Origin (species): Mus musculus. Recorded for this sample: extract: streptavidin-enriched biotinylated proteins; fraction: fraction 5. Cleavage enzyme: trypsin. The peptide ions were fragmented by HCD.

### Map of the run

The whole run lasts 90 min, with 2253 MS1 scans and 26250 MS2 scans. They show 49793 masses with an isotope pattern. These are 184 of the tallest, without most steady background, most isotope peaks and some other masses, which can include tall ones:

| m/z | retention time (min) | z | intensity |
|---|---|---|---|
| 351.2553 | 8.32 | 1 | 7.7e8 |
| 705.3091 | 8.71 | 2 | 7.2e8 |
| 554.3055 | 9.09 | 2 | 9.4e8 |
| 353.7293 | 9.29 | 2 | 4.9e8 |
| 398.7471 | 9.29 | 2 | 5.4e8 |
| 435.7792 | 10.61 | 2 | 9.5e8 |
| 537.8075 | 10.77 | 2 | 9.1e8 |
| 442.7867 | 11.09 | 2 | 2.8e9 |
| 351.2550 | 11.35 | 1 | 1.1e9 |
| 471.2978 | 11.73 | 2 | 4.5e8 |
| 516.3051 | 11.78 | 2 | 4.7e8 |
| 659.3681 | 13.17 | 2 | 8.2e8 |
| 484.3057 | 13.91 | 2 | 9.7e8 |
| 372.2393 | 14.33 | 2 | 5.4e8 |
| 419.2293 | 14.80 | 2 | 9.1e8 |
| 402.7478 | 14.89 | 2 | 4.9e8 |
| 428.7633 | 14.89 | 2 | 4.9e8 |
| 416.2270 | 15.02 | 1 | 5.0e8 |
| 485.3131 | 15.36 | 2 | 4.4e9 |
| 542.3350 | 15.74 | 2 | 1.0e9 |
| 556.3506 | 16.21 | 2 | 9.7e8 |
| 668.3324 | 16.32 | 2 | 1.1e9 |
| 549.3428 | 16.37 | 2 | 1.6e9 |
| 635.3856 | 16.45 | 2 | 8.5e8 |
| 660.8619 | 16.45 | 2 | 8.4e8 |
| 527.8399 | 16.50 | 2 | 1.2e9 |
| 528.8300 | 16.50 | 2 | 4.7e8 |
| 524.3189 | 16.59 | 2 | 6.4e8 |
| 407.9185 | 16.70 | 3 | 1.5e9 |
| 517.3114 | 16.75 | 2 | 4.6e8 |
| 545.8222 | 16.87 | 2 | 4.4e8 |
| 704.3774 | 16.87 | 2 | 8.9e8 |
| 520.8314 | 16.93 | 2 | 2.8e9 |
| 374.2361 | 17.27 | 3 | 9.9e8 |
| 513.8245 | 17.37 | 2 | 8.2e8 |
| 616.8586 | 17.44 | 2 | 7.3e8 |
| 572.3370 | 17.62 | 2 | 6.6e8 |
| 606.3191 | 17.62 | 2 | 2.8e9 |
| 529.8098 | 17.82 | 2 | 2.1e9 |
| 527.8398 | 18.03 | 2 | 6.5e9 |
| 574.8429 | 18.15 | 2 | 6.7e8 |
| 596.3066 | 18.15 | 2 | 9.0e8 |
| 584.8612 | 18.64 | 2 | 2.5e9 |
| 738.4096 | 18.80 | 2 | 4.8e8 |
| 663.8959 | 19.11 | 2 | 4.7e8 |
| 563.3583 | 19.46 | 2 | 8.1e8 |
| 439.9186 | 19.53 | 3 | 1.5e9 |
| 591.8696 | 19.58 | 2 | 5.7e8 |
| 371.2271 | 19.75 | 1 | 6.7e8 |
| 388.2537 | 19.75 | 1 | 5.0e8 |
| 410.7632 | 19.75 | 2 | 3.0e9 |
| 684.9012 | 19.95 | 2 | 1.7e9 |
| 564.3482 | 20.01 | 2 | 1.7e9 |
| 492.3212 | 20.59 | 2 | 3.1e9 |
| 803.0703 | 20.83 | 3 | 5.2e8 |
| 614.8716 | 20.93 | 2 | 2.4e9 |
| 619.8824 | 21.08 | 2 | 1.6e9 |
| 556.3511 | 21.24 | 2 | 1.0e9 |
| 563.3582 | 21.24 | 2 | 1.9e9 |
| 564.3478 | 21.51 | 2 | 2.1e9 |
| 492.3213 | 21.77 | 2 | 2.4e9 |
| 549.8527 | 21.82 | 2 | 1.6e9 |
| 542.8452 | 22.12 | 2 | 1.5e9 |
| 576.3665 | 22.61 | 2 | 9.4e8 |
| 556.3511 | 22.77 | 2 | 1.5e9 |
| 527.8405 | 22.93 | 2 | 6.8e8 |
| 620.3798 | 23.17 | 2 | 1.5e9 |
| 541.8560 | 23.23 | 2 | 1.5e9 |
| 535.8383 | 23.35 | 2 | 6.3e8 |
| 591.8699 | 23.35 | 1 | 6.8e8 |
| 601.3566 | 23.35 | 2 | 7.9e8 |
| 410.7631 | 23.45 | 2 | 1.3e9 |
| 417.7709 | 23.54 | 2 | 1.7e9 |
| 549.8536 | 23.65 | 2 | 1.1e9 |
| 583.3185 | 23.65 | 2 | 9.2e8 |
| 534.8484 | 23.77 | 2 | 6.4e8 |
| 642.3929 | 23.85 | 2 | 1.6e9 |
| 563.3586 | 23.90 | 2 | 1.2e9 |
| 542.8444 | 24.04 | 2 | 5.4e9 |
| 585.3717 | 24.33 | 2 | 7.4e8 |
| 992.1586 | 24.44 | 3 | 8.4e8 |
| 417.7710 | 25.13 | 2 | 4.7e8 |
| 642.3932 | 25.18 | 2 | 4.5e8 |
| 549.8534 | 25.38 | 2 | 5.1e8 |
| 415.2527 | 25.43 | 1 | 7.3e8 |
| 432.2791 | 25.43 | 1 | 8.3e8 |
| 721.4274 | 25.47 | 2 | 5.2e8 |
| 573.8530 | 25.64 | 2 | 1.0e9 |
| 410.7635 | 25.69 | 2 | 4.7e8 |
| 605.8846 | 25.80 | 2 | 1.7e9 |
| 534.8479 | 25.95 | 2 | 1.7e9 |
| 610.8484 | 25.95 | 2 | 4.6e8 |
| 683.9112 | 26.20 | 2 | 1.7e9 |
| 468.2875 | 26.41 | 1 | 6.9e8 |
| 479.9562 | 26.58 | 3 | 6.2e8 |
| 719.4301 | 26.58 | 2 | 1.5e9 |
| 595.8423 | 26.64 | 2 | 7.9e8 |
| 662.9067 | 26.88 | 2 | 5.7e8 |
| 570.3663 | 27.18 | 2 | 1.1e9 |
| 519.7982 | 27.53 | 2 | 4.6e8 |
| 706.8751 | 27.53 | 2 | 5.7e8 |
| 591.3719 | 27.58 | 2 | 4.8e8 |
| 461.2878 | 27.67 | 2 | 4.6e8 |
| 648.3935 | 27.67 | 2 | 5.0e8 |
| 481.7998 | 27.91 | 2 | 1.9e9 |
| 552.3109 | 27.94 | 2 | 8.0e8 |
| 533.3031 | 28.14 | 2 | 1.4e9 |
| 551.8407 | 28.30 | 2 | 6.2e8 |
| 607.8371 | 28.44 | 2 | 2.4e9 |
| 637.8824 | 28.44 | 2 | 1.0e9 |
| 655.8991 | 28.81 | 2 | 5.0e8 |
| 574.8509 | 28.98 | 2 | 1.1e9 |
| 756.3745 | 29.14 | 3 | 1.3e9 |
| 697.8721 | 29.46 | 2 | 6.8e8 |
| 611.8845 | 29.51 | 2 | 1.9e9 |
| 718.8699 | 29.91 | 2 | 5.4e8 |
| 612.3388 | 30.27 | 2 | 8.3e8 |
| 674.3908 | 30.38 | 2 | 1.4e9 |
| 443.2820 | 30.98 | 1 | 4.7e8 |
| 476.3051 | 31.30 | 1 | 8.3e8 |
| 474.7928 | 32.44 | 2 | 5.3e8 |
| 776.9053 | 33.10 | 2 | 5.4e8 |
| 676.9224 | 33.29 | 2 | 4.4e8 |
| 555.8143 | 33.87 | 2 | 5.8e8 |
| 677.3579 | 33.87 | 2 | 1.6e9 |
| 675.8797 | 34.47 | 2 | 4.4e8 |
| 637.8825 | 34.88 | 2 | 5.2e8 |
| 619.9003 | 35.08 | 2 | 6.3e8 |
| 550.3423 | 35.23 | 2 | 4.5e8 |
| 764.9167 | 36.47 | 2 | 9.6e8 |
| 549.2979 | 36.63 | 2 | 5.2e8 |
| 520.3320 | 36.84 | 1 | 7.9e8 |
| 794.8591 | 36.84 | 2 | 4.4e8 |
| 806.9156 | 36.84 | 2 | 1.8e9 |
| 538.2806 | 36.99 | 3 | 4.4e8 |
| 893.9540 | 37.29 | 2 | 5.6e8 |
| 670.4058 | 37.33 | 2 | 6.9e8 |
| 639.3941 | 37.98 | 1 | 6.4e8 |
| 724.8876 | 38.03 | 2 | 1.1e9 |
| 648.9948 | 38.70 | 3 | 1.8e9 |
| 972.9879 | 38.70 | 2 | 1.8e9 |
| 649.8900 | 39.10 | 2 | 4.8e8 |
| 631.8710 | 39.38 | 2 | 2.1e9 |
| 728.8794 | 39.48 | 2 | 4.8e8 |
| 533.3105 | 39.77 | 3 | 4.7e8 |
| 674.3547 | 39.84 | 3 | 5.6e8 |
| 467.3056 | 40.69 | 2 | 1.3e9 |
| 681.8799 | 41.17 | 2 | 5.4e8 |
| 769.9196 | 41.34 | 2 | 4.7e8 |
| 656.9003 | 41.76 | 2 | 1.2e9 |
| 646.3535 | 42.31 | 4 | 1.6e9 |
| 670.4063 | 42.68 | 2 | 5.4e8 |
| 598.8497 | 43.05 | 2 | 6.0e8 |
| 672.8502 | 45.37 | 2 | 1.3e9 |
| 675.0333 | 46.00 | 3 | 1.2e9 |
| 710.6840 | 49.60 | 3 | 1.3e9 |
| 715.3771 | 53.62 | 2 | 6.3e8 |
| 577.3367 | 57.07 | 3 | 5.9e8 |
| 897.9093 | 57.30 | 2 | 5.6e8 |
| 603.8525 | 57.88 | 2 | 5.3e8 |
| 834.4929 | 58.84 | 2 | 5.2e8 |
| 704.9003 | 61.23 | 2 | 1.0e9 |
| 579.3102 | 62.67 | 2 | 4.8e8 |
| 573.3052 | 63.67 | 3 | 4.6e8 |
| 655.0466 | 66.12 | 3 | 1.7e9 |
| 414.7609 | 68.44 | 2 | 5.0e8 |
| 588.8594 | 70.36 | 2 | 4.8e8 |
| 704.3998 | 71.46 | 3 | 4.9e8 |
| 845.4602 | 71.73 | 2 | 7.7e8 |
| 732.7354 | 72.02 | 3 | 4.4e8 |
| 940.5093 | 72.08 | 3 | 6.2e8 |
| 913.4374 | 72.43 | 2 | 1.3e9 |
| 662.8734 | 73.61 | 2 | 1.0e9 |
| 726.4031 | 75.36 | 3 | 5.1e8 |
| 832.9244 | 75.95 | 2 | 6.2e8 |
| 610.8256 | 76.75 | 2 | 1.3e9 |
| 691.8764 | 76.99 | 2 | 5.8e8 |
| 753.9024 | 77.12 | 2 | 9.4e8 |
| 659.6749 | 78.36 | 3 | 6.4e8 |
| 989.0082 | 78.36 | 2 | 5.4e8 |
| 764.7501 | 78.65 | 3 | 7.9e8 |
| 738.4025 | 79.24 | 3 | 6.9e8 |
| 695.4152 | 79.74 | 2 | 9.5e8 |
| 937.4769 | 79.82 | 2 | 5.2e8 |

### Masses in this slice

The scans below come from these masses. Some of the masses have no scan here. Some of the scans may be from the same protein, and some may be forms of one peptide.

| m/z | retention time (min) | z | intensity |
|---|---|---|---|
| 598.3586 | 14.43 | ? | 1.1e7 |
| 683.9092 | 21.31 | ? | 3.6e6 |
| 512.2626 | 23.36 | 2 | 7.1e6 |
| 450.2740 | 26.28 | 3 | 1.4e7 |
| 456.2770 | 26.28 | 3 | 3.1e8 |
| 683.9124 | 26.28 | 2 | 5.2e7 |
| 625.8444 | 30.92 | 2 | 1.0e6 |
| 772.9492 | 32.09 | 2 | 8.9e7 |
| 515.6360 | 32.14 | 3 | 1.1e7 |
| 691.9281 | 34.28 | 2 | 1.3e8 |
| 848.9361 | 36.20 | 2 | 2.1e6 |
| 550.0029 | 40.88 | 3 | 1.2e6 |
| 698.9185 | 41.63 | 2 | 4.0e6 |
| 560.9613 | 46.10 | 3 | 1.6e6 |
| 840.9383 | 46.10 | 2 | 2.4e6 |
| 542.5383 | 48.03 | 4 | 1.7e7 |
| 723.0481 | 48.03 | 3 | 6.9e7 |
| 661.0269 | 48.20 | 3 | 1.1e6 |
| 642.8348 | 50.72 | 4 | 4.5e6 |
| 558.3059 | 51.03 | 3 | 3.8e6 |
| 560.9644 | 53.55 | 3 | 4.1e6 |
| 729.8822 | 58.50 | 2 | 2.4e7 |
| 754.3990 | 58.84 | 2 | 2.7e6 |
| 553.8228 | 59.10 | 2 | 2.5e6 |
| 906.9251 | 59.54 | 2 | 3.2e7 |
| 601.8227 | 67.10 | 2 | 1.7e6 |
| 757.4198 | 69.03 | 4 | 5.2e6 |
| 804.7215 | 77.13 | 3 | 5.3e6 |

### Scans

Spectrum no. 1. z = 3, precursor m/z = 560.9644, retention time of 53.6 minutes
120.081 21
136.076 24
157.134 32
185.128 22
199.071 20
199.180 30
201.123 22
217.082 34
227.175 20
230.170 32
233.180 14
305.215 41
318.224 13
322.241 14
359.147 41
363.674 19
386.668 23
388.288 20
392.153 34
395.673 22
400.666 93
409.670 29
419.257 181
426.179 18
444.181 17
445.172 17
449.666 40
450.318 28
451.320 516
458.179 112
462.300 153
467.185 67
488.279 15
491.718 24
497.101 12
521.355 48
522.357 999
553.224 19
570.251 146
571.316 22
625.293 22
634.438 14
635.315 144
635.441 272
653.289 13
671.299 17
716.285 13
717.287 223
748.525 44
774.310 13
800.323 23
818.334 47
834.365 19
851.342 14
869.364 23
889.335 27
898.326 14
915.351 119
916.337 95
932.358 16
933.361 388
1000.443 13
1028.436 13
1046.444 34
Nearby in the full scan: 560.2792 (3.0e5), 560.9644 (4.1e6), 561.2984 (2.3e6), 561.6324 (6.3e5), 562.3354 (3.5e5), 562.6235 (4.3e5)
First choice: [TMTpro]-NC[Trioxidation]M[Oxidation]TDLLAK[TMTpro] (probable, 90%)
Peak assignments: 157.13 (int LA-CO), 185.13 (int LA), 199.07 (int TD-H2O), 199.18 (int LL-CO), 217.08 (int TD), 227.18 (int LL), 305.22 (intact tag), 318.22 (y3++), 419.26 (b1), 451.32 (y1), 522.36 (y2), 553.22 (b2-NH3), 570.25 (b2), 635.44 (y3), 653.29 (b3-CH4SO), 717.29 (b3), 748.53 (y4), 800.32 (b4-H2O), 818.33 (b4), 869.36 (b5-CH4SO), 915.35 (b5-H2O), 916.34 (b5-NH3), 933.36 (b5), 1028.44 (b6-H2O), 1046.44 (b6)

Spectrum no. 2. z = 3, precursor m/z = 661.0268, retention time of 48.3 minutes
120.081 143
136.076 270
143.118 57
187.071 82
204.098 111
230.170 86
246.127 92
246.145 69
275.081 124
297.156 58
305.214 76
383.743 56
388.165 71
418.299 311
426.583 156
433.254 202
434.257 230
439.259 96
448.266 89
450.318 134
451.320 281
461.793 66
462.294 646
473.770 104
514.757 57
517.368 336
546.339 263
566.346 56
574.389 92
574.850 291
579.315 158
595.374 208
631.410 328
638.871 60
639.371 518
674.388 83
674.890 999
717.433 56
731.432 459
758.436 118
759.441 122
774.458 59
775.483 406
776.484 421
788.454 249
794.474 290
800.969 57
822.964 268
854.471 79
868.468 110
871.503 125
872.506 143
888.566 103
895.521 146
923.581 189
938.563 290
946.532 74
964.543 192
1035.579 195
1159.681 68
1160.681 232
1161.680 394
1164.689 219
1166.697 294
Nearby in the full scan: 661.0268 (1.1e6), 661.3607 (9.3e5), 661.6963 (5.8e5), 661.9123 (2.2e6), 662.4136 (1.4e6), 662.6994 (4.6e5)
First choice: [TMTpro]-K[TMTpro]ADPQEAINC[Carbamidomethyl]LN (secure, 99%)
Peak assignments: 246.15 (y2), 305.21 (intact tag), 388.17 (y3-H2O), 462.29 (b3++), 574.85 (b5++), 639.37 (b6++), 674.89 (b7++), 731.43 (b8++), 788.45 (b9++), 868.47 (b10++), 923.58 (b3)

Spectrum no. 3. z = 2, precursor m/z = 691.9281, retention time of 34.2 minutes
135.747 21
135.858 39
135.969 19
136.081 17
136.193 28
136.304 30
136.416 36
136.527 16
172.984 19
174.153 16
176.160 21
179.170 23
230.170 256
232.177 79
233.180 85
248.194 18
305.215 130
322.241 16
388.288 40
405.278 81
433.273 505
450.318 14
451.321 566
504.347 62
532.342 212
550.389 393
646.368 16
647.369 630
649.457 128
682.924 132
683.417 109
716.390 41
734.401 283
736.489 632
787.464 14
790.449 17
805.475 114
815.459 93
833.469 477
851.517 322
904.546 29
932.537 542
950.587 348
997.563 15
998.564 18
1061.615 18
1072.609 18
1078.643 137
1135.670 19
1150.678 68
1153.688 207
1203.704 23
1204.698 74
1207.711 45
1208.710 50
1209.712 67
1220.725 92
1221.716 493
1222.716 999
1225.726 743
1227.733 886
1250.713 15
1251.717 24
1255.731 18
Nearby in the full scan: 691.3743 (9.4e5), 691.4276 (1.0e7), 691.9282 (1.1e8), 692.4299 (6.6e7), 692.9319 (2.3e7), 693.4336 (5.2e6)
First choice: [TMTpro]-QVDSVVK[TMTpro] (secure, 99%)
Peak assignments: 305.22 (intact tag), 405.28 (a1), 433.27 (b1), 451.32 (y1), 504.35 (a2), 532.34 (b2), 550.39 (y2), 647.37 (b3), 649.46 (y3), 682.92 (precursor-H2O++), 683.42 (precursor-NH3++), 716.39 (b4-H2O), 734.40 (b4), 736.49 (y4), 805.48 (a5), 815.46 (b5-H2O), 833.47 (b5), 851.52 (y5), 904.55 (a6), 932.54 (b6), 950.59 (y6)

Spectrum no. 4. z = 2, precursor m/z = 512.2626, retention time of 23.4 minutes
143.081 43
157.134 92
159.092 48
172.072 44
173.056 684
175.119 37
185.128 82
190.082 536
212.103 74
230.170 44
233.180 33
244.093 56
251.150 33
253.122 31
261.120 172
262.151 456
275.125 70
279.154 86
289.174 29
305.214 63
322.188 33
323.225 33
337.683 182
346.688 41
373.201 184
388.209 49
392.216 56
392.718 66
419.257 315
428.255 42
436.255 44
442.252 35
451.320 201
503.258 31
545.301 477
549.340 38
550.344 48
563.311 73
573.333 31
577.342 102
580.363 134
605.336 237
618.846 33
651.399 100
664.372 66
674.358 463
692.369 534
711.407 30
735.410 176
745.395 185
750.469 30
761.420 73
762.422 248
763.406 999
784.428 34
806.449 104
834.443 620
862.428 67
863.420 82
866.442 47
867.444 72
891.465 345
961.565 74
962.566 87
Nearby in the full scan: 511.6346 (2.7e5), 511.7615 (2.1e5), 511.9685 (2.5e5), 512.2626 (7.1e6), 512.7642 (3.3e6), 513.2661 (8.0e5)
First choice: [TMTpro]-NWSAAGN (secure, 99%)
Peak assignments: 143.08 (int AA), 159.09 (imm W), 172.07 (y2-H2O), 173.06 (y2-NH3), 190.08 (y2), 244.09 (y3-NH3), 261.12 (y3), 305.21 (intact tag), 419.26 (b1), 503.26 (precursor-H2O++), 577.34 (a2), 605.34 (b2), 664.37 (a3), 674.36 (b3-H2O), 692.37 (b3), 735.41 (a4), 745.40 (b4-H2O), 763.41 (b4), 806.45 (a5), 834.44 (b5), 891.47 (b6)

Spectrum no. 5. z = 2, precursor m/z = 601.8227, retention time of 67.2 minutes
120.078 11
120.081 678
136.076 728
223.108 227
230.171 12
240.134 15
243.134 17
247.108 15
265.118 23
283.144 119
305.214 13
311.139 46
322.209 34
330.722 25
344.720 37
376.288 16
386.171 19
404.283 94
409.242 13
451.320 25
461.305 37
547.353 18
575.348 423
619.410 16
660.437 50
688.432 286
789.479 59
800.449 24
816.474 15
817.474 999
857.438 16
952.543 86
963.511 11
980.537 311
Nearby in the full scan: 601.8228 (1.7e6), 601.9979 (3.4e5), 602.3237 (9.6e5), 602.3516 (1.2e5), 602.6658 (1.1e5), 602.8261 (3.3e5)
First choice: [TMTpro]-VGNIEYFG (secure, 99%)
Peak assignments: 120.08 (imm F), 136.08 (imm Y), 223.11 (y2), 243.13 (int IE), 283.14 (int YF-CO), 305.21 (intact tag), 311.14 (int YF), 376.29 (a1), 386.17 (y3), 404.28 (b1), 461.31 (b2), 547.35 (a3), 575.35 (b3), 660.44 (a4), 688.43 (b4), 789.48 (a5), 800.45 (b5-NH3), 817.47 (b5), 952.54 (a6), 963.51 (b6-NH3), 980.54 (b6)

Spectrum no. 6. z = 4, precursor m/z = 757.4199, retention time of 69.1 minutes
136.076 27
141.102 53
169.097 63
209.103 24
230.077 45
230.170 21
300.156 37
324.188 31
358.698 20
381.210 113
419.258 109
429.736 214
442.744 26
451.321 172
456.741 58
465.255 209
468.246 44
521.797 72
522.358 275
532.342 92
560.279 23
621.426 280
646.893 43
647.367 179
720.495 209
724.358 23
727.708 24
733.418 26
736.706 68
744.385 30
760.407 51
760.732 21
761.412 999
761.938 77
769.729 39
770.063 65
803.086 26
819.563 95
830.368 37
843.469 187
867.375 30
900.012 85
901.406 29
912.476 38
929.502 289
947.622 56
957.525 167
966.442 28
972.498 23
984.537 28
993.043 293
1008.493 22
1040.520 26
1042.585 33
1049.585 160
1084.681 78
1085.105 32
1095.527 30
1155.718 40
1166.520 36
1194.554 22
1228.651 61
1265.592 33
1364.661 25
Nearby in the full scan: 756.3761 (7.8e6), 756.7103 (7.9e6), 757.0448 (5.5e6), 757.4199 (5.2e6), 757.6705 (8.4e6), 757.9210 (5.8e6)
First choice: [TMTpro]-NIDNPAIADIYTEHAHQVVVAK[TMTpro] (secure, 99%)
Peak assignments: 136.08 (imm Y), 141.10 (int PA-CO), 169.10 (int PA), 209.10 (int HA), 230.08 (int DN), 300.16 (int IAD), 419.26 (b1), 451.32 (y1), 468.25 (int PAIAD), 522.36 (y2), 532.34 (b2), 621.43 (y3), 646.89 (y9++), 647.37 (b3), 720.50 (y4), 733.42 (a4), 736.71 (b17+++), 744.39 (b4-NH3), 761.41 (b4), 761.94 (y11++), 769.73 (b18+++), 770.06 (b18+++ M+1), 819.56 (y5), 843.47 (y12++), 900.01 (y13++), 912.48 (b6-NH3), 929.50 (b6), 947.62 (y6), 957.53 (y14++), 984.54 (y15-NH3++), 993.04 (y15++), 1040.52 (b16++), 1042.59 (b7), 1049.59 (y16++), 1084.68 (y7), 1085.11 (y17++), 1155.72 (y8), 1228.65 (b9)

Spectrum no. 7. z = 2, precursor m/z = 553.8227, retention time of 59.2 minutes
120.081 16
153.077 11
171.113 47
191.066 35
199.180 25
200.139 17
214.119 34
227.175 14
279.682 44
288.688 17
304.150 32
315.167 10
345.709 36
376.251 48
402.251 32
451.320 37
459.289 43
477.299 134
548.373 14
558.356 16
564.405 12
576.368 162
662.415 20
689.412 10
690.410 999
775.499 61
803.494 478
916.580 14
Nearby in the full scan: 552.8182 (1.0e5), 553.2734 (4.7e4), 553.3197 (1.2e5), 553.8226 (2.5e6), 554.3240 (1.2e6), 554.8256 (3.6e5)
First choice: [TMTpro]-ATVNLLGD (secure, 99%)
Peak assignments: 171.11 (int LG), 191.07 (y2), 199.18 (int LL-CO), 214.12 (int VN), 227.18 (int LL), 304.15 (y3), 315.17 (int TVN), 376.25 (b1), 459.29 (b2-H2O), 477.30 (b2), 548.37 (a3), 558.36 (b3-H2O), 576.37 (b3), 662.42 (a4), 690.41 (b4), 775.50 (a5), 803.49 (b5), 916.58 (b6)

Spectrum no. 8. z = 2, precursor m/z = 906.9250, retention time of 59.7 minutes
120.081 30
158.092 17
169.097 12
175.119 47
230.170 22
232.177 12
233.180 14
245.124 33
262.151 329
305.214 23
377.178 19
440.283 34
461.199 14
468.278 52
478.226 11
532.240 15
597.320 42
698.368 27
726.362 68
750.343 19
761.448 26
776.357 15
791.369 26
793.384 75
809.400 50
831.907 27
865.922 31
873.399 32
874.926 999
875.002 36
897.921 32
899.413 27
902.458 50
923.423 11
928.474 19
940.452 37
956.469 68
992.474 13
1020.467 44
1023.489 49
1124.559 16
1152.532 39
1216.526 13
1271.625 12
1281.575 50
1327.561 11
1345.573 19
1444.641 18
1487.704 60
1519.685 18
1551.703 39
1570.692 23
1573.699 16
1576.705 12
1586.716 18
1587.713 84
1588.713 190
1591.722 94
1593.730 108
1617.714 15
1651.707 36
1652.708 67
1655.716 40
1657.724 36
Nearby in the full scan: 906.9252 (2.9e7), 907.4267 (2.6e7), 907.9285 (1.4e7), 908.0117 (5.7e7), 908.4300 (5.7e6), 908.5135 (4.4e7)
First choice: [TMTpro]-YEEM[Oxidation]FPAFTDSR (secure, 99%)
Peak assignments: 120.08 (imm F), 158.09 (y1-NH3), 175.12 (y1), 245.12 (y2-NH3), 262.15 (y2), 305.21 (intact tag), 377.18 (y3), 440.28 (a1), 461.20 (y4-NH3), 468.28 (b1), 478.23 (y4), 532.24 (int PAFTD), 597.32 (b2), 698.37 (a3), 726.36 (b3), 776.36 (y7-NH3), 793.38 (y7), 809.40 (b4-CH4SO), 873.40 (b4), 874.93 (precursor-CH4SO++), 897.92 (precursor-H2O++), 923.42 (y8-NH3), 940.45 (y8), 956.47 (b5-CH4SO), 992.47 (a5), 1020.47 (b5), 1023.49 (y9-CH4SO), 1124.56 (b7-CH4SO), 1152.53 (y10-CH4SO), 1216.53 (y10), 1271.63 (b8-CH4SO), 1281.58 (y11-CH4SO), 1327.56 (y11-H2O), 1345.57 (y11), 1487.70 (b10-CH4SO), 1551.70 (b10)

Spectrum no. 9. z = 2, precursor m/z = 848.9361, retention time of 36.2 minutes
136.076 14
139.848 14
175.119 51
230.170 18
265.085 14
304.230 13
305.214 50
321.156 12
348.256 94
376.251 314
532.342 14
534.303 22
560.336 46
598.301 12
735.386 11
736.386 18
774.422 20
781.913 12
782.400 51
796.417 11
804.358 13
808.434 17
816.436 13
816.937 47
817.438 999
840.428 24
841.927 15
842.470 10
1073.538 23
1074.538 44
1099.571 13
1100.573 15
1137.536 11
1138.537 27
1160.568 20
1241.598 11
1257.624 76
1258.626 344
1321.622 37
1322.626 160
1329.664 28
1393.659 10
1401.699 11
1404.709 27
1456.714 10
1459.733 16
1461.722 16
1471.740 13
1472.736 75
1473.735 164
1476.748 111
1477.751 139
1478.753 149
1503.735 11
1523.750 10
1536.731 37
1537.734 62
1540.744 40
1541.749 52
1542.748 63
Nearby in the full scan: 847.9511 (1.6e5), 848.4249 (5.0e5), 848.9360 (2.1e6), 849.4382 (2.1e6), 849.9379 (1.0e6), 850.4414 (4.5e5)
First choice: [TMTpro]-APSPANGAEM[Oxidation]LYR (favoured, 70%) or other (outside chance, 30%)
Peak assignments: 136.08 (imm Y), 175.12 (y1), 305.21 (intact tag), 321.16 (y2-NH3), 348.26 (a1), 376.25 (b1), 532.34 (a3), 534.30 (y4-CH4SO), 560.34 (b3), 598.30 (y4), 816.94 (precursor-CH4SO++), 840.43 (precursor-NH3++), 842.47 (b6), 1073.54 (y10-CH4SO), 1099.57 (b9), 1100.57 (b9 M+1), 1137.54 (y10), 1160.57 (y11-CH4SO), 1257.62 (y12-CH4SO), 1321.62 (y12)

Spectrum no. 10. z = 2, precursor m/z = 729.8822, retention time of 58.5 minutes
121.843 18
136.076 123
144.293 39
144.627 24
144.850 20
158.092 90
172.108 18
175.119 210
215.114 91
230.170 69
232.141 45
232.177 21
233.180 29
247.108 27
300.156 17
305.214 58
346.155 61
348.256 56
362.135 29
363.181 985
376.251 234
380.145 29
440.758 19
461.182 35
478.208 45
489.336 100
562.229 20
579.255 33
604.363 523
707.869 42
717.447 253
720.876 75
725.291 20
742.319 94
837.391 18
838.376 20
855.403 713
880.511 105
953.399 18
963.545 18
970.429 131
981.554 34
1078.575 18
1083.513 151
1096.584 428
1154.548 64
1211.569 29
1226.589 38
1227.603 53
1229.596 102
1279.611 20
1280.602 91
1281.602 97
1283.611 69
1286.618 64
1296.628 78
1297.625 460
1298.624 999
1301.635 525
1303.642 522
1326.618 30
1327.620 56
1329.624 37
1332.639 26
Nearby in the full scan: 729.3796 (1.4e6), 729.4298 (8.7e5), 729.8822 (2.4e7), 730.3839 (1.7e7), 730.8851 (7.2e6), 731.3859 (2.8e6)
First choice: [TMTpro]-AIDIYTDMGR (secure, 99%)
Peak assignments: 136.08 (imm Y), 158.09 (y1-NH3), 175.12 (y1), 215.11 (y2-NH3), 232.14 (y2), 305.21 (intact tag), 346.16 (y3-NH3), 348.26 (a1), 362.14 (int YTD-H2O), 363.18 (y3), 376.25 (b1), 380.15 (int YTD), 461.18 (y4-NH3), 478.21 (y4), 489.34 (b2), 562.23 (y5-NH3), 579.26 (y5), 604.36 (b3), 717.45 (b4), 720.88 (precursor-H2O++), 725.29 (y6-NH3), 742.32 (y6), 837.39 (y7-H2O), 838.38 (y7-NH3), 855.40 (y7), 880.51 (b5), 953.40 (y8-NH3), 963.55 (b6-H2O), 970.43 (y8), 981.55 (b6), 1078.58 (b7-H2O), 1083.51 (y9), 1096.58 (b7)

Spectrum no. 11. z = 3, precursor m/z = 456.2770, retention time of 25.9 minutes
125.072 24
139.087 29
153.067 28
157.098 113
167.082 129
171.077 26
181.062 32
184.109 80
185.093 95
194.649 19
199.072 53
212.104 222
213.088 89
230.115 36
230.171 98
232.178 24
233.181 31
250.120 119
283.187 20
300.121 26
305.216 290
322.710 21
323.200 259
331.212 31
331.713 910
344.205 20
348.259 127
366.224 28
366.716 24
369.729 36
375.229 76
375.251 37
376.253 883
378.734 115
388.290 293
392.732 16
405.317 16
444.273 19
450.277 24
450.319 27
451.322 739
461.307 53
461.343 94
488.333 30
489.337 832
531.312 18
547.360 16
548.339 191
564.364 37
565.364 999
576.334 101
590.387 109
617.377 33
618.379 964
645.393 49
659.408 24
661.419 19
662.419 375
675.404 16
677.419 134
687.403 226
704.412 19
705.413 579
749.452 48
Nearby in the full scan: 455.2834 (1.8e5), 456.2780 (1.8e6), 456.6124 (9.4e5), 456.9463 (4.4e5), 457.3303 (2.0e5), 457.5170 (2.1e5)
First choice: [TMTpro]-AIESPNK[TMTpro] (secure, 98%)
Peak assignments: 157.10 (int SP-CO), 167.08 (int SP-H2O), 184.11 (int PN-CO), 185.09 (int SP), 212.10 (int PN), 283.19 (y2++), 305.22 (intact tag), 323.20 (y3-NH3++), 331.71 (y3++), 348.26 (a1), 366.22 (y4-H2O++), 366.72 (y4-NH3++), 375.23 (y4++), 376.25 (b1), 450.28 (precursor-H2O+++), 451.32 (y1), 461.34 (a2), 489.34 (b2), 548.34 (y2-NH3), 565.36 (y2), 590.39 (a3), 618.38 (b3), 645.39 (y3-NH3), 662.42 (y3), 677.42 (a4), 687.40 (b4-H2O), 705.41 (b4), 749.45 (y4)

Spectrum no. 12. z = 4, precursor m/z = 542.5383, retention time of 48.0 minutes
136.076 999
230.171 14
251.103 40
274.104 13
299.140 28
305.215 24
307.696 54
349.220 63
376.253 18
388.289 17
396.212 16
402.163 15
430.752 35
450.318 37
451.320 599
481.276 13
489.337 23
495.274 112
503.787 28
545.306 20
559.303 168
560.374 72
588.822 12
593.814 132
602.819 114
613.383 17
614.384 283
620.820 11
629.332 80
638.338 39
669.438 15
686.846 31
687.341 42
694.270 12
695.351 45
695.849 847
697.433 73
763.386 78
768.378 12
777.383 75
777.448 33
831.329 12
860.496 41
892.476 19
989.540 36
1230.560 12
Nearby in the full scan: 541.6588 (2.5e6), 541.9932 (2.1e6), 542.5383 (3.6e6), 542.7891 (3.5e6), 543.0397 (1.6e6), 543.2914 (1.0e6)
First choice: [TMTpro]-AIAHYEQSADYYK[TMTpro] (secure, 99%)
Peak assignments: 136.08 (imm Y), 274.10 (int SAD), 305.22 (intact tag), 307.70 (y2++), 349.22 (b4++), 376.25 (b1), 402.16 (int QSAD), 430.75 (b5++), 451.32 (y1), 489.34 (b2), 495.27 (b6++), 559.30 (b7++), 560.37 (b3), 593.81 (b8-H2O++), 602.82 (b8++), 614.38 (y2), 629.33 (b9-H2O++), 638.34 (b9++), 669.44 (a4), 686.85 (b10-H2O++), 687.34 (b10-NH3++), 695.85 (b10++), 697.43 (b4), 768.38 (b11-H2O++), 777.38 (b11++), 777.45 (y3), 860.50 (b5), 892.48 (y4), 989.54 (b6)

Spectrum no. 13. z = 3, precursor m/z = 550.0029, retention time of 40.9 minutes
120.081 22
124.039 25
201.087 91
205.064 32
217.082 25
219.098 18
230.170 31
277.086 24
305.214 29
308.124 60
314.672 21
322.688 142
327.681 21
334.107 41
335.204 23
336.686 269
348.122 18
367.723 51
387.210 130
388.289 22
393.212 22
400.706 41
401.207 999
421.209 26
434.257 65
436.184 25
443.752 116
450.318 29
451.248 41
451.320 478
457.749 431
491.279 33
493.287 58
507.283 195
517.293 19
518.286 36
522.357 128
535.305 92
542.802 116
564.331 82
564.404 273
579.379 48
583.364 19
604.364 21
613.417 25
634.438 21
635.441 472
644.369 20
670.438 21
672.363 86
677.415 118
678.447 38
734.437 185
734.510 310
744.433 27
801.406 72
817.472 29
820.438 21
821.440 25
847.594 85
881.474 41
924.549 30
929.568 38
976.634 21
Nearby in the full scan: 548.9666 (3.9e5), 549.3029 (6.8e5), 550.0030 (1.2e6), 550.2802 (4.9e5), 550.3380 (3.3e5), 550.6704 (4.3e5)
First choice: [TMTpro]-ETHEIVALK[TMTpro] (probable, 95%)
Peak assignments: 305.21 (intact tag), 327.68 (b3-H2O++), 336.69 (b3++), 401.21 (b4++), 434.26 (b1), 451.32 (y1), 457.75 (b5++), 507.28 (b6++), 517.29 (b2-H2O), 535.31 (b2), 542.80 (b7++), 564.40 (y2), 635.44 (y3), 644.37 (a3), 672.36 (b3), 734.51 (y4), 801.41 (b4), 847.59 (y5), 976.63 (y6)

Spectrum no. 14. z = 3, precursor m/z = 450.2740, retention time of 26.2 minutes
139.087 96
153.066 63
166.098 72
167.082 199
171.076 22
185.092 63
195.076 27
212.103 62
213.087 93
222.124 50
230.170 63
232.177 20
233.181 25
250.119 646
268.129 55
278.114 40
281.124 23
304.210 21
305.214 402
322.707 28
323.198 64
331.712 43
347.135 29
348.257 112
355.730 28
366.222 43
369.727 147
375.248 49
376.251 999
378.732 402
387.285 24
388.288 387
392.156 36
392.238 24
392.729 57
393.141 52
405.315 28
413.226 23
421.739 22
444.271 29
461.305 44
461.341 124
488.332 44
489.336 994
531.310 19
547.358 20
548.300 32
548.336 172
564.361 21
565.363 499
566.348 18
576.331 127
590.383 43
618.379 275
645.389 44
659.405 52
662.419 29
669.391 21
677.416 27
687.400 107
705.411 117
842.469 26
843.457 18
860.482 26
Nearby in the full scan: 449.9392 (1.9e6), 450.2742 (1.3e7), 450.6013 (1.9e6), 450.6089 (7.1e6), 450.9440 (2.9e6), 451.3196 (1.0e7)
Relative to scan 11, this peptide measures about 18.01 Da lighter. Shared peaks include that scan's b1, b2, b3, y2, y3 and y3++. Shifted by that mass, divided by the ion's charge: that scan's b4 to 687.40, y4++ to 366.22.
First choice: [TMTpro]-AIES[Dehydrated]PNK[TMTpro] (probable, 90%)
Peak assignments: 139.09 (int S[Dehydrated]P-CO), 167.08 (int S[Dehydrated]P), 212.10 (int PN), 281.12 (int S[Dehydrated]PN), 305.21 (intact tag), 323.20 (y3-NH3++), 331.71 (y3++), 348.26 (a1), 366.22 (y4++), 376.25 (b1), 421.74 (y5-H2O++), 444.27 (precursor-H2O+++), 461.34 (a2), 489.34 (b2), 548.34 (y2-NH3), 565.36 (y2), 590.38 (a3), 618.38 (b3), 645.39 (y3-NH3), 659.41 (a4), 662.42 (y3), 669.39 (b4-H2O), 687.40 (b4), 842.47 (y5-H2O), 843.46 (y5-NH3), 860.48 (y5)

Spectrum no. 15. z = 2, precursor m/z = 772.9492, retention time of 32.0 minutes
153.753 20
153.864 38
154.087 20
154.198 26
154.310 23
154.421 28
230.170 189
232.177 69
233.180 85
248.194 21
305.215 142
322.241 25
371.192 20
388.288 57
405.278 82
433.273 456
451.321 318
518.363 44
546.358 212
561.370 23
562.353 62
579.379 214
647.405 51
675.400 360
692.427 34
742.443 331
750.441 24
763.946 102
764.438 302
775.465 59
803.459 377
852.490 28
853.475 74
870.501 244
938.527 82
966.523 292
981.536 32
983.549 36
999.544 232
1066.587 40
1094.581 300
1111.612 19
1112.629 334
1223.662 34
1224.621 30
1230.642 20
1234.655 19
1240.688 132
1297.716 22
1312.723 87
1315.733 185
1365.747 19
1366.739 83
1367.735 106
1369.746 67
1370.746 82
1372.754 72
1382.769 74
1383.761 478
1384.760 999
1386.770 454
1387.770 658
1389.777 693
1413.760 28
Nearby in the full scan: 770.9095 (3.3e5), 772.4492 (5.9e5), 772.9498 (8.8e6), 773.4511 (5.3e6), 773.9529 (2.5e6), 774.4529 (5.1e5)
First choice: [TMTpro]-QLEQYQK[TMTpro] (secure, 99%)
Peak assignments: 305.22 (intact tag), 371.19 (int LEQ), 405.28 (a1), 433.27 (b1), 451.32 (y1), 518.36 (a2), 546.36 (b2), 561.37 (y2-H2O), 562.35 (y2-NH3), 579.38 (y2), 647.41 (a3), 675.40 (b3), 742.44 (y3), 763.95 (precursor-H2O++), 764.44 (precursor-NH3++), 775.47 (a4), 803.46 (b4), 852.49 (y4-H2O), 853.48 (y4-NH3), 870.50 (y4), 938.53 (a5), 966.52 (b5), 981.54 (y5-H2O), 999.54 (y5), 1066.59 (a6), 1094.58 (b6), 1112.63 (y6)

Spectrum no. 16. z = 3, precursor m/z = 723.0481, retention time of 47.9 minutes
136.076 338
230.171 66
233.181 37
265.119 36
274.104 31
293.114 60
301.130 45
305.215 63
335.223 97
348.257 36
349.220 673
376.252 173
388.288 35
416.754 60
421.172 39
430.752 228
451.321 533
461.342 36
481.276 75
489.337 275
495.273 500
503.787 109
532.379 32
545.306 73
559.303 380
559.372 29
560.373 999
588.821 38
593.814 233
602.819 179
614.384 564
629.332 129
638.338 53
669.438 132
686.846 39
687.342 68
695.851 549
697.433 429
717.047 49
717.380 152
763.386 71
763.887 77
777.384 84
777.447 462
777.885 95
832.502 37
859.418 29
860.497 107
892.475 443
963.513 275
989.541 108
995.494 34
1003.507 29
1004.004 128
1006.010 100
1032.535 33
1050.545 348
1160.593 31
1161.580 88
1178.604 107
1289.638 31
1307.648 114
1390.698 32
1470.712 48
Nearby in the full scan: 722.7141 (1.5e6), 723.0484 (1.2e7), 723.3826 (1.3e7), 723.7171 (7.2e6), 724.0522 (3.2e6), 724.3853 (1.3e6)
The same neutral mass as scan 12, in a different charge state and at about the same time. Recurring here: that scan's b8++, b9++, b10++, b11++, y1, y2, y3 and y4.
First choice: [TMTpro]-AIAHYEQSADYYK[TMTpro] (secure, 99%)
Peak assignments: 136.08 (imm Y), 265.12 (int YE-CO), 274.10 (int SAD), 293.11 (int YE), 301.13 (int HY), 305.22 (intact tag), 348.26 (a1), 349.22 (b4++), 376.25 (b1), 421.17 (int YEQ), 430.75 (b5++), 451.32 (y1), 461.34 (a2), 489.34 (b2), 495.27 (b6++), 532.38 (a3), 559.30 (b7++), 560.37 (b3), 593.81 (b8-H2O++), 602.82 (b8++), 614.38 (y2), 629.33 (b9-H2O++), 638.34 (b9++), 669.44 (a4), 686.85 (b10-H2O++), 687.34 (b10-NH3++), 695.85 (b10++), 697.43 (b4), 717.05 (precursor-H2O+++), 717.38 (precursor-NH3+++), 777.38 (b11++), 777.45 (y3), 777.89 (b11++ M+1), 832.50 (a5), 860.50 (b5), 892.48 (y4), 963.51 (y5), 989.54 (b6), 1032.54 (y6-H2O), 1050.55 (y6), 1160.59 (y7-H2O), 1161.58 (y7-NH3), 1178.60 (y7), 1289.64 (y8-H2O), 1307.65 (y8), 1390.70 (b10), 1470.71 (y9)

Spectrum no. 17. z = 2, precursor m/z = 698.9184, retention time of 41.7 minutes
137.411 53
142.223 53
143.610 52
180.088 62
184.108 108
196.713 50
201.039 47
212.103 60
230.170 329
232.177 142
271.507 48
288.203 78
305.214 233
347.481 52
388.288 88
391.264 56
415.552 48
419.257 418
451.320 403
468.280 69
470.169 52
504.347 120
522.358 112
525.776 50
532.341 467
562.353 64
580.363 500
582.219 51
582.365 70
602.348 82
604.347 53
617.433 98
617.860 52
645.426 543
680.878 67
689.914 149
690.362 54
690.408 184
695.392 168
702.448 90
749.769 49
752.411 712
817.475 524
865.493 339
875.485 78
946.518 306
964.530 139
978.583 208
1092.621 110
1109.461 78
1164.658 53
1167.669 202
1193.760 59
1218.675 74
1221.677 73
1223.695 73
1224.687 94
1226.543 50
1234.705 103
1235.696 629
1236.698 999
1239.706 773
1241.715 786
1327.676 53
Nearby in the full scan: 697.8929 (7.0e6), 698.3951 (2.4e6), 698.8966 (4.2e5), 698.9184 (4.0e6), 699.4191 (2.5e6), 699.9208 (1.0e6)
First choice: [TMTpro]-NLLGDEK[TMTpro] (secure, 99%)
Peak assignments: 305.21 (intact tag), 391.26 (a1), 419.26 (b1), 451.32 (y1), 504.35 (a2), 532.34 (b2), 562.35 (y2-H2O), 580.36 (y2), 617.43 (a3), 645.43 (b3), 689.91 (precursor-H2O++), 690.41 (precursor-NH3++), 695.39 (y3), 702.45 (b4), 752.41 (y4), 817.48 (b5), 865.49 (y5), 946.52 (b6), 978.58 (y6)

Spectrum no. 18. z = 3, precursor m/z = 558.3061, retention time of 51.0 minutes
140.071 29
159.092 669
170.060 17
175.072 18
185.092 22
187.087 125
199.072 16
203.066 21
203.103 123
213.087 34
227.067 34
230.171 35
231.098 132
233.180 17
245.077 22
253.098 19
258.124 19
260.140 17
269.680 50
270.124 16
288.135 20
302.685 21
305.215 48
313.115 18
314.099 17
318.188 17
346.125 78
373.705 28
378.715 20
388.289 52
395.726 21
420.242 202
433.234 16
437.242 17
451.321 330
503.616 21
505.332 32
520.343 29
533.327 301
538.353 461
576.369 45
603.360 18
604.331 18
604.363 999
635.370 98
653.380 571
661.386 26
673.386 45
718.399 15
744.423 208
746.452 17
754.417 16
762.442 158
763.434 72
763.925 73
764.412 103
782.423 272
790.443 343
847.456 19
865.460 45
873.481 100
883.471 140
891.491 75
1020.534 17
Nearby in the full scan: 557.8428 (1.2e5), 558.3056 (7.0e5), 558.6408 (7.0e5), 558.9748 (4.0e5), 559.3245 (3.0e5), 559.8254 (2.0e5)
First choice: [TMTpro]-DIAWTEDSK[TMTpro] (secure, 99%)
Peak assignments: 159.09 (imm W), 175.07 (int DS-CO), 203.07 (int DS), 203.10 (int TE-CO), 213.09 (int TE-H2O), 227.07 (int ED-H2O), 231.10 (int TE), 245.08 (int ED), 258.12 (int AW), 260.14 (int WT-CO), 269.68 (y2++), 270.12 (int WT-H2O), 288.14 (int WT), 305.22 (intact tag), 318.19 (y3-H2O++), 346.13 (int TED), 420.24 (b1), 433.23 (y5-H2O++), 451.32 (y1), 505.33 (a2), 520.34 (y2-H2O), 533.33 (b2), 538.35 (y2), 576.37 (a3), 604.36 (b3), 635.37 (y3-H2O), 653.38 (y3), 764.41 (y4-H2O), 782.42 (y4), 790.44 (b4), 865.46 (y5-H2O), 873.48 (b5-H2O), 883.47 (y5), 891.49 (b5), 1020.53 (b6)

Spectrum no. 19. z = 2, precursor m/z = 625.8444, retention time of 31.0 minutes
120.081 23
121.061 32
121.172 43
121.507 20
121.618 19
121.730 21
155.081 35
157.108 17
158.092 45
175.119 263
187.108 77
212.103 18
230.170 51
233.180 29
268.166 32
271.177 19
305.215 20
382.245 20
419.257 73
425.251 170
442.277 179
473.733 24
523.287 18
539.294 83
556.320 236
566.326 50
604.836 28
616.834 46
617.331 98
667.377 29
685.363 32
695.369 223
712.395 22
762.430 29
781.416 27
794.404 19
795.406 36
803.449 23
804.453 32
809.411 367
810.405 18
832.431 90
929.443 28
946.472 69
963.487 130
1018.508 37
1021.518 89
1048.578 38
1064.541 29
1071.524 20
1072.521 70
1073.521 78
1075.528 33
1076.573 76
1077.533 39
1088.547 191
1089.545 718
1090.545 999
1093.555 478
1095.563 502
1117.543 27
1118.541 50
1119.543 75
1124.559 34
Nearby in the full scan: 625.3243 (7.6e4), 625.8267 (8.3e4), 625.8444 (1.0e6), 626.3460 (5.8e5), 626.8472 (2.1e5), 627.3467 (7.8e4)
First choice: [TMTpro]-NFENPGLR (secure, 99%)
Peak assignments: 120.08 (imm F), 157.11 (y1-H2O), 158.09 (y1-NH3), 175.12 (y1), 268.17 (int PGL), 271.18 (y2-NH3), 305.22 (intact tag), 419.26 (b1), 425.25 (y4-NH3), 442.28 (y4), 539.29 (y5-NH3), 556.32 (y5), 566.33 (b2), 616.83 (precursor-H2O++), 617.33 (precursor-NH3++), 667.38 (a3), 685.36 (y6), 695.37 (b3), 781.42 (a4), 809.41 (b4), 832.43 (y7), 963.49 (b6), 1048.58 (a7), 1076.57 (b7)

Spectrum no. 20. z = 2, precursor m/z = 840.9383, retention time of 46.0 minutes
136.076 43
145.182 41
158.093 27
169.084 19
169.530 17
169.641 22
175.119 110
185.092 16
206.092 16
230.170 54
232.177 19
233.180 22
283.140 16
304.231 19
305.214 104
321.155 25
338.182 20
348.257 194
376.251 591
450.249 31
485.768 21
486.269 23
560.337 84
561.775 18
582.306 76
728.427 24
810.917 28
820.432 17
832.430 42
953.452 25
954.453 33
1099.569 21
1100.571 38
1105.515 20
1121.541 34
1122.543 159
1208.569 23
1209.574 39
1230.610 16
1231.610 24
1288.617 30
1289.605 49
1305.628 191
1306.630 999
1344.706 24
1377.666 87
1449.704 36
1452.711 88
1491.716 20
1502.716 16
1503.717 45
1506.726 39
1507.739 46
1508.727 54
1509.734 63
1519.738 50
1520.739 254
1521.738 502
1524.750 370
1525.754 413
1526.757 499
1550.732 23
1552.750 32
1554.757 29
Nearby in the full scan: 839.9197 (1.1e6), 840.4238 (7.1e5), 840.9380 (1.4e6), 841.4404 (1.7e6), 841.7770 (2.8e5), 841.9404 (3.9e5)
First choice: [TMTpro]-APSPANGAEMLYR (secure, 99%)
Peak assignments: 136.08 (imm Y), 158.09 (y1-NH3), 175.12 (y1), 283.14 (int PAN), 305.21 (intact tag), 321.16 (y2-NH3), 338.18 (y2), 348.26 (a1), 376.25 (b1), 560.34 (b3), 582.31 (y4), 728.43 (b5), 832.43 (precursor-NH3++), 953.45 (y8), 1099.57 (b9), 1121.54 (y10), 1208.57 (y11), 1230.61 (b10), 1305.63 (y12)

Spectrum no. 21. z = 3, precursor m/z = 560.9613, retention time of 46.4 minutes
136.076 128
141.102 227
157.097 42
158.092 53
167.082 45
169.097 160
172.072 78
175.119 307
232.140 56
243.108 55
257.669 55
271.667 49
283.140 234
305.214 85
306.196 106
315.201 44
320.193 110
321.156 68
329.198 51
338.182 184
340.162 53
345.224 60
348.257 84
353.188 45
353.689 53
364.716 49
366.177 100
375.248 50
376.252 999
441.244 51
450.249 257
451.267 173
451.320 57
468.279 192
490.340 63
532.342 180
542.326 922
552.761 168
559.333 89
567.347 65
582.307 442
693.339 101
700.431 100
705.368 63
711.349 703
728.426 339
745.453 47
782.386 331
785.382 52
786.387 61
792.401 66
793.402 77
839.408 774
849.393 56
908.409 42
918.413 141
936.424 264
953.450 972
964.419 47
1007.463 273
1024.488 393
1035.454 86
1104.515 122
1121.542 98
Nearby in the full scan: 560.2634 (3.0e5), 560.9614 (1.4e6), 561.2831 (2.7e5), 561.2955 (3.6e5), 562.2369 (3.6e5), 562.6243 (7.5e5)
Same neutral mass as scan 20, in a different charge state and at about the same time. The peaks in common include that scan's b1, b5, y1, y2, y4, y8 and y10.
First choice: [TMTpro]-APSPANGAEMLYR (secure, 99%)
Peak assignments: 136.08 (imm Y), 141.10 (int PA-CO), 158.09 (y1-NH3), 169.10 (int PA), 172.07 (int NG), 175.12 (y1), 243.11 (int ANG), 283.14 (y4-NH3++), 305.21 (intact tag), 321.16 (y2-NH3), 338.18 (y2), 340.16 (int PANG), 348.26 (a1), 376.25 (b1), 451.27 (y3), 532.34 (a3), 542.33 (b3-H2O), 552.76 (y10-NH3++), 582.31 (y4), 693.34 (y5-H2O), 700.43 (a5), 711.35 (y5), 728.43 (b5), 782.39 (y6), 839.41 (y7), 936.42 (y8-NH3), 953.45 (y8), 1007.46 (y9-NH3), 1024.49 (y9), 1104.52 (y10-NH3), 1121.54 (y10)

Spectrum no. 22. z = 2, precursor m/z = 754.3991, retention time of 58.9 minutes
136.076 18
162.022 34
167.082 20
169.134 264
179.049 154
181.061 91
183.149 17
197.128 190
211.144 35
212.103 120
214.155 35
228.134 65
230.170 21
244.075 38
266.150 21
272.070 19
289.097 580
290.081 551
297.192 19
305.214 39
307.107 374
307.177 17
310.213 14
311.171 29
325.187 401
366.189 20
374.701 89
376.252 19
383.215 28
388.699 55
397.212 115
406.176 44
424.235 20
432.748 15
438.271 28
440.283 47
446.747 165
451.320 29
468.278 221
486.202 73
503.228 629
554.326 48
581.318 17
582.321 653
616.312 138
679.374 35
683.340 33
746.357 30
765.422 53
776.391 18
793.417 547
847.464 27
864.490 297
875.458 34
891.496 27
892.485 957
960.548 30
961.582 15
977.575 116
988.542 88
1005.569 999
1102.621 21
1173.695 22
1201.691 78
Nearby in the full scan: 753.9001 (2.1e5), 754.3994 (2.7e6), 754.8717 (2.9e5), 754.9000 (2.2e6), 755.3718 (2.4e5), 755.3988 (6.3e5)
First choice: [TMTpro]-YNPNVLPVQC[Carbamidomethyl] (secure, 99%)
Peak assignments: 136.08 (imm Y), 169.13 (int PV-CO), 179.05 (y1), 183.15 (int LP-CO), 197.13 (int PV), 211.14 (int LP), 212.10 (int NP), 228.13 (int VQ), 289.10 (y2-H2O), 290.08 (y2-NH3), 305.21 (intact tag), 307.11 (y2), 310.21 (int VLP), 311.17 (int PNV), 325.19 (int PVQ), 406.18 (y3), 438.27 (int LPVQ), 440.28 (a1), 468.28 (b1), 486.20 (y4-NH3), 503.23 (y4), 554.33 (a2), 582.32 (b2), 616.31 (y5), 679.37 (b3), 765.42 (a4), 776.39 (b4-NH3), 793.42 (b4), 864.49 (a5), 875.46 (b5-NH3), 892.49 (b5), 977.58 (a6), 988.54 (b6-NH3), 1005.57 (b6), 1102.62 (b7), 1173.70 (a8), 1201.69 (b8)

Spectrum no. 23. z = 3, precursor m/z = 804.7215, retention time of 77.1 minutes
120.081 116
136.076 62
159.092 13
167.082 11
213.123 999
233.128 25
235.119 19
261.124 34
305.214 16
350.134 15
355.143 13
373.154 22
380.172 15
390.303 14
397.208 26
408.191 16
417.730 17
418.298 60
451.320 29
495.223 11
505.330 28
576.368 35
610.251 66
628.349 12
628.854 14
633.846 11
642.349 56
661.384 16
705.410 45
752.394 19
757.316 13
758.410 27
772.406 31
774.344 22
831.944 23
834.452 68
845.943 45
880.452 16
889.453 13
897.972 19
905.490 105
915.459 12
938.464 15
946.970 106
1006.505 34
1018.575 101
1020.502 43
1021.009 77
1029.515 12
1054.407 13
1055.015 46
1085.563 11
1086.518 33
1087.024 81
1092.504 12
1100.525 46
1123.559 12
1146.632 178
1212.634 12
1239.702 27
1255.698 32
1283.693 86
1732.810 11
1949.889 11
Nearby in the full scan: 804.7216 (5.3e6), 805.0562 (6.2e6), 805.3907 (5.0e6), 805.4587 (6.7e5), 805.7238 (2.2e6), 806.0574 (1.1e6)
First choice: [TMTpro]-ISAEEALQHPYFSDFC[Carbamidomethyl]PP (secure, 99%)
Peak assignments: 120.08 (imm F), 136.08 (imm Y), 213.12 (y2), 233.13 (int PY-CO), 235.12 (int HP), 261.12 (int PY), 305.21 (intact tag), 350.13 (int FSD), 355.14 (y3-H2O), 373.15 (y3), 390.30 (a1), 408.19 (int PYF), 418.30 (b1), 495.22 (int PYFS), 505.33 (b2), 576.37 (b3), 610.25 (int PYFSD), 642.35 (b9++), 705.41 (b4), 757.32 (int PYFSDF), 772.41 (b11++), 834.45 (b5), 845.94 (b12++), 880.45 (b13-H2O++), 889.45 (b13++), 905.49 (b6), 938.46 (b14-NH3++), 946.97 (b14++), 1018.58 (b7), 1020.50 (b15++), 1021.01 (b15++ M+1), 1100.53 (b16++), 1146.63 (b8), 1255.70 (a9), 1283.69 (b9)

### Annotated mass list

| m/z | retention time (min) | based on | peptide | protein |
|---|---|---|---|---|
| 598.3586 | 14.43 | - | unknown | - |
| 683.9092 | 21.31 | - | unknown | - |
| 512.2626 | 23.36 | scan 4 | [TMTpro]-NWSAAGN | Napb (or a close relative) |
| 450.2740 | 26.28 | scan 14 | [TMTpro]-AIES[Dehydrated]PNK[TMTpro] | Reep5 |
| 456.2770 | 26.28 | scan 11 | [TMTpro]-AIESPNK[TMTpro] | Reep5 |
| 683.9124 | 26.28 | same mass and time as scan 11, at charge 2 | [TMTpro]-AIESPNK[TMTpro] | Reep5 |
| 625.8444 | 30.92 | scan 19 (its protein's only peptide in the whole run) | [TMTpro]-NFENPGLR | Smim8 (rests on one peptide) |
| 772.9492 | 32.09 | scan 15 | [TMTpro]-QLEQYQK[TMTpro] | Napb (or a close relative) |
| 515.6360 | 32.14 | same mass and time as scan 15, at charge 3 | [TMTpro]-QLEQYQK[TMTpro] | Napb (or a close relative) |
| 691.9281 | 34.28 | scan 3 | [TMTpro]-QVDSVVK[TMTpro] | Reep5 |
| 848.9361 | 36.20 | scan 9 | [TMTpro]-APSPANGAEM[Oxidation]LYR (uncertain) | Reep5, if the peptide is right |
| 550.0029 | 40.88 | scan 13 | [TMTpro]-ETHEIVALK[TMTpro] | Cdk5 (or a close relative) |
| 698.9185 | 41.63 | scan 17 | [TMTpro]-NLLGDEK[TMTpro] | Reep5 |
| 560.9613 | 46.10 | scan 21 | [TMTpro]-APSPANGAEMLYR | Reep5 |
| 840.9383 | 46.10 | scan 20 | [TMTpro]-APSPANGAEMLYR | Reep5 |
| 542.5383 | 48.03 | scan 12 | [TMTpro]-AIAHYEQSADYYK[TMTpro] | Napb (or a close relative) |
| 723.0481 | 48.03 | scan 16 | [TMTpro]-AIAHYEQSADYYK[TMTpro] | Napb (or a close relative) |
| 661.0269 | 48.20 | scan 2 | [TMTpro]-K[TMTpro]ADPQEAINC[Carbamidomethyl]LN | Napb |
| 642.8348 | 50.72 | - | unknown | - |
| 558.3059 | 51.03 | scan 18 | [TMTpro]-DIAWTEDSK[TMTpro] | Wdr1 |
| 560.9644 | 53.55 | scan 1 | [TMTpro]-NC[Trioxidation]M[Oxidation]TDLLAK[TMTpro] | Reep5 |
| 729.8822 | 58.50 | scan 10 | [TMTpro]-AIDIYTDMGR | Napb |
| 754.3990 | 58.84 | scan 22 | [TMTpro]-YNPNVLPVQC[Carbamidomethyl] | Atp1b1 |
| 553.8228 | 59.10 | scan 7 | [TMTpro]-ATVNLLGD | Reep5 |
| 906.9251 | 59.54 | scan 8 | [TMTpro]-YEEM[Oxidation]FPAFTDSR | Napb |
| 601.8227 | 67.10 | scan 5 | [TMTpro]-VGNIEYFG | Atp1b1 |
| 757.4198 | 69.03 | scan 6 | [TMTpro]-NIDNPAIADIYTEHAHQVVVAK[TMTpro] | Wdr1 |
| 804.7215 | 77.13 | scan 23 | [TMTpro]-ISAEEALQHPYFSDFC[Carbamidomethyl]PP | Cdk5 |

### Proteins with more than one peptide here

- Scans 1, 3, 7, 11, 14, 17, 20 and 21: 6 peptides of Receptor expression-enhancing protein (Reep5, G3X8R0). These scans cover residues 17-25, 74-80, 126-138, 151-157 and 177-186 of its 189 residues. Scan 9 may belong here too.
- Scans 2, 4, 8, 10, 12, 15 and 16: 6 peptides of Beta-soluble NSF attachment protein (Napb, P28663). These scans cover residues 57-63, 94-105, 107-116, 141-153, 174-180 and 228-239 of its 298 residues. 3 of the peptides could also come from a close relative.
- Scans 5 and 22: 2 peptides of Sodium/potassium-transporting ATPase subunit beta-1 (Atp1b1, P14094). These scans cover residues 205-214 and 225-232 of its 304 residues.
- Scans 6 and 18: 2 peptides of WD repeat-containing protein 1 (Wdr1, O88342). These scans cover residues 44-65 and 107-115 of its 606 residues.
- Scans 13 and 23: 2 peptides of Cyclin-dependent kinase 5 (Cdk5, P49615). These scans cover residues 25-33 and 275-292 of its 292 residues. 1 of the peptides could also come from a close relative.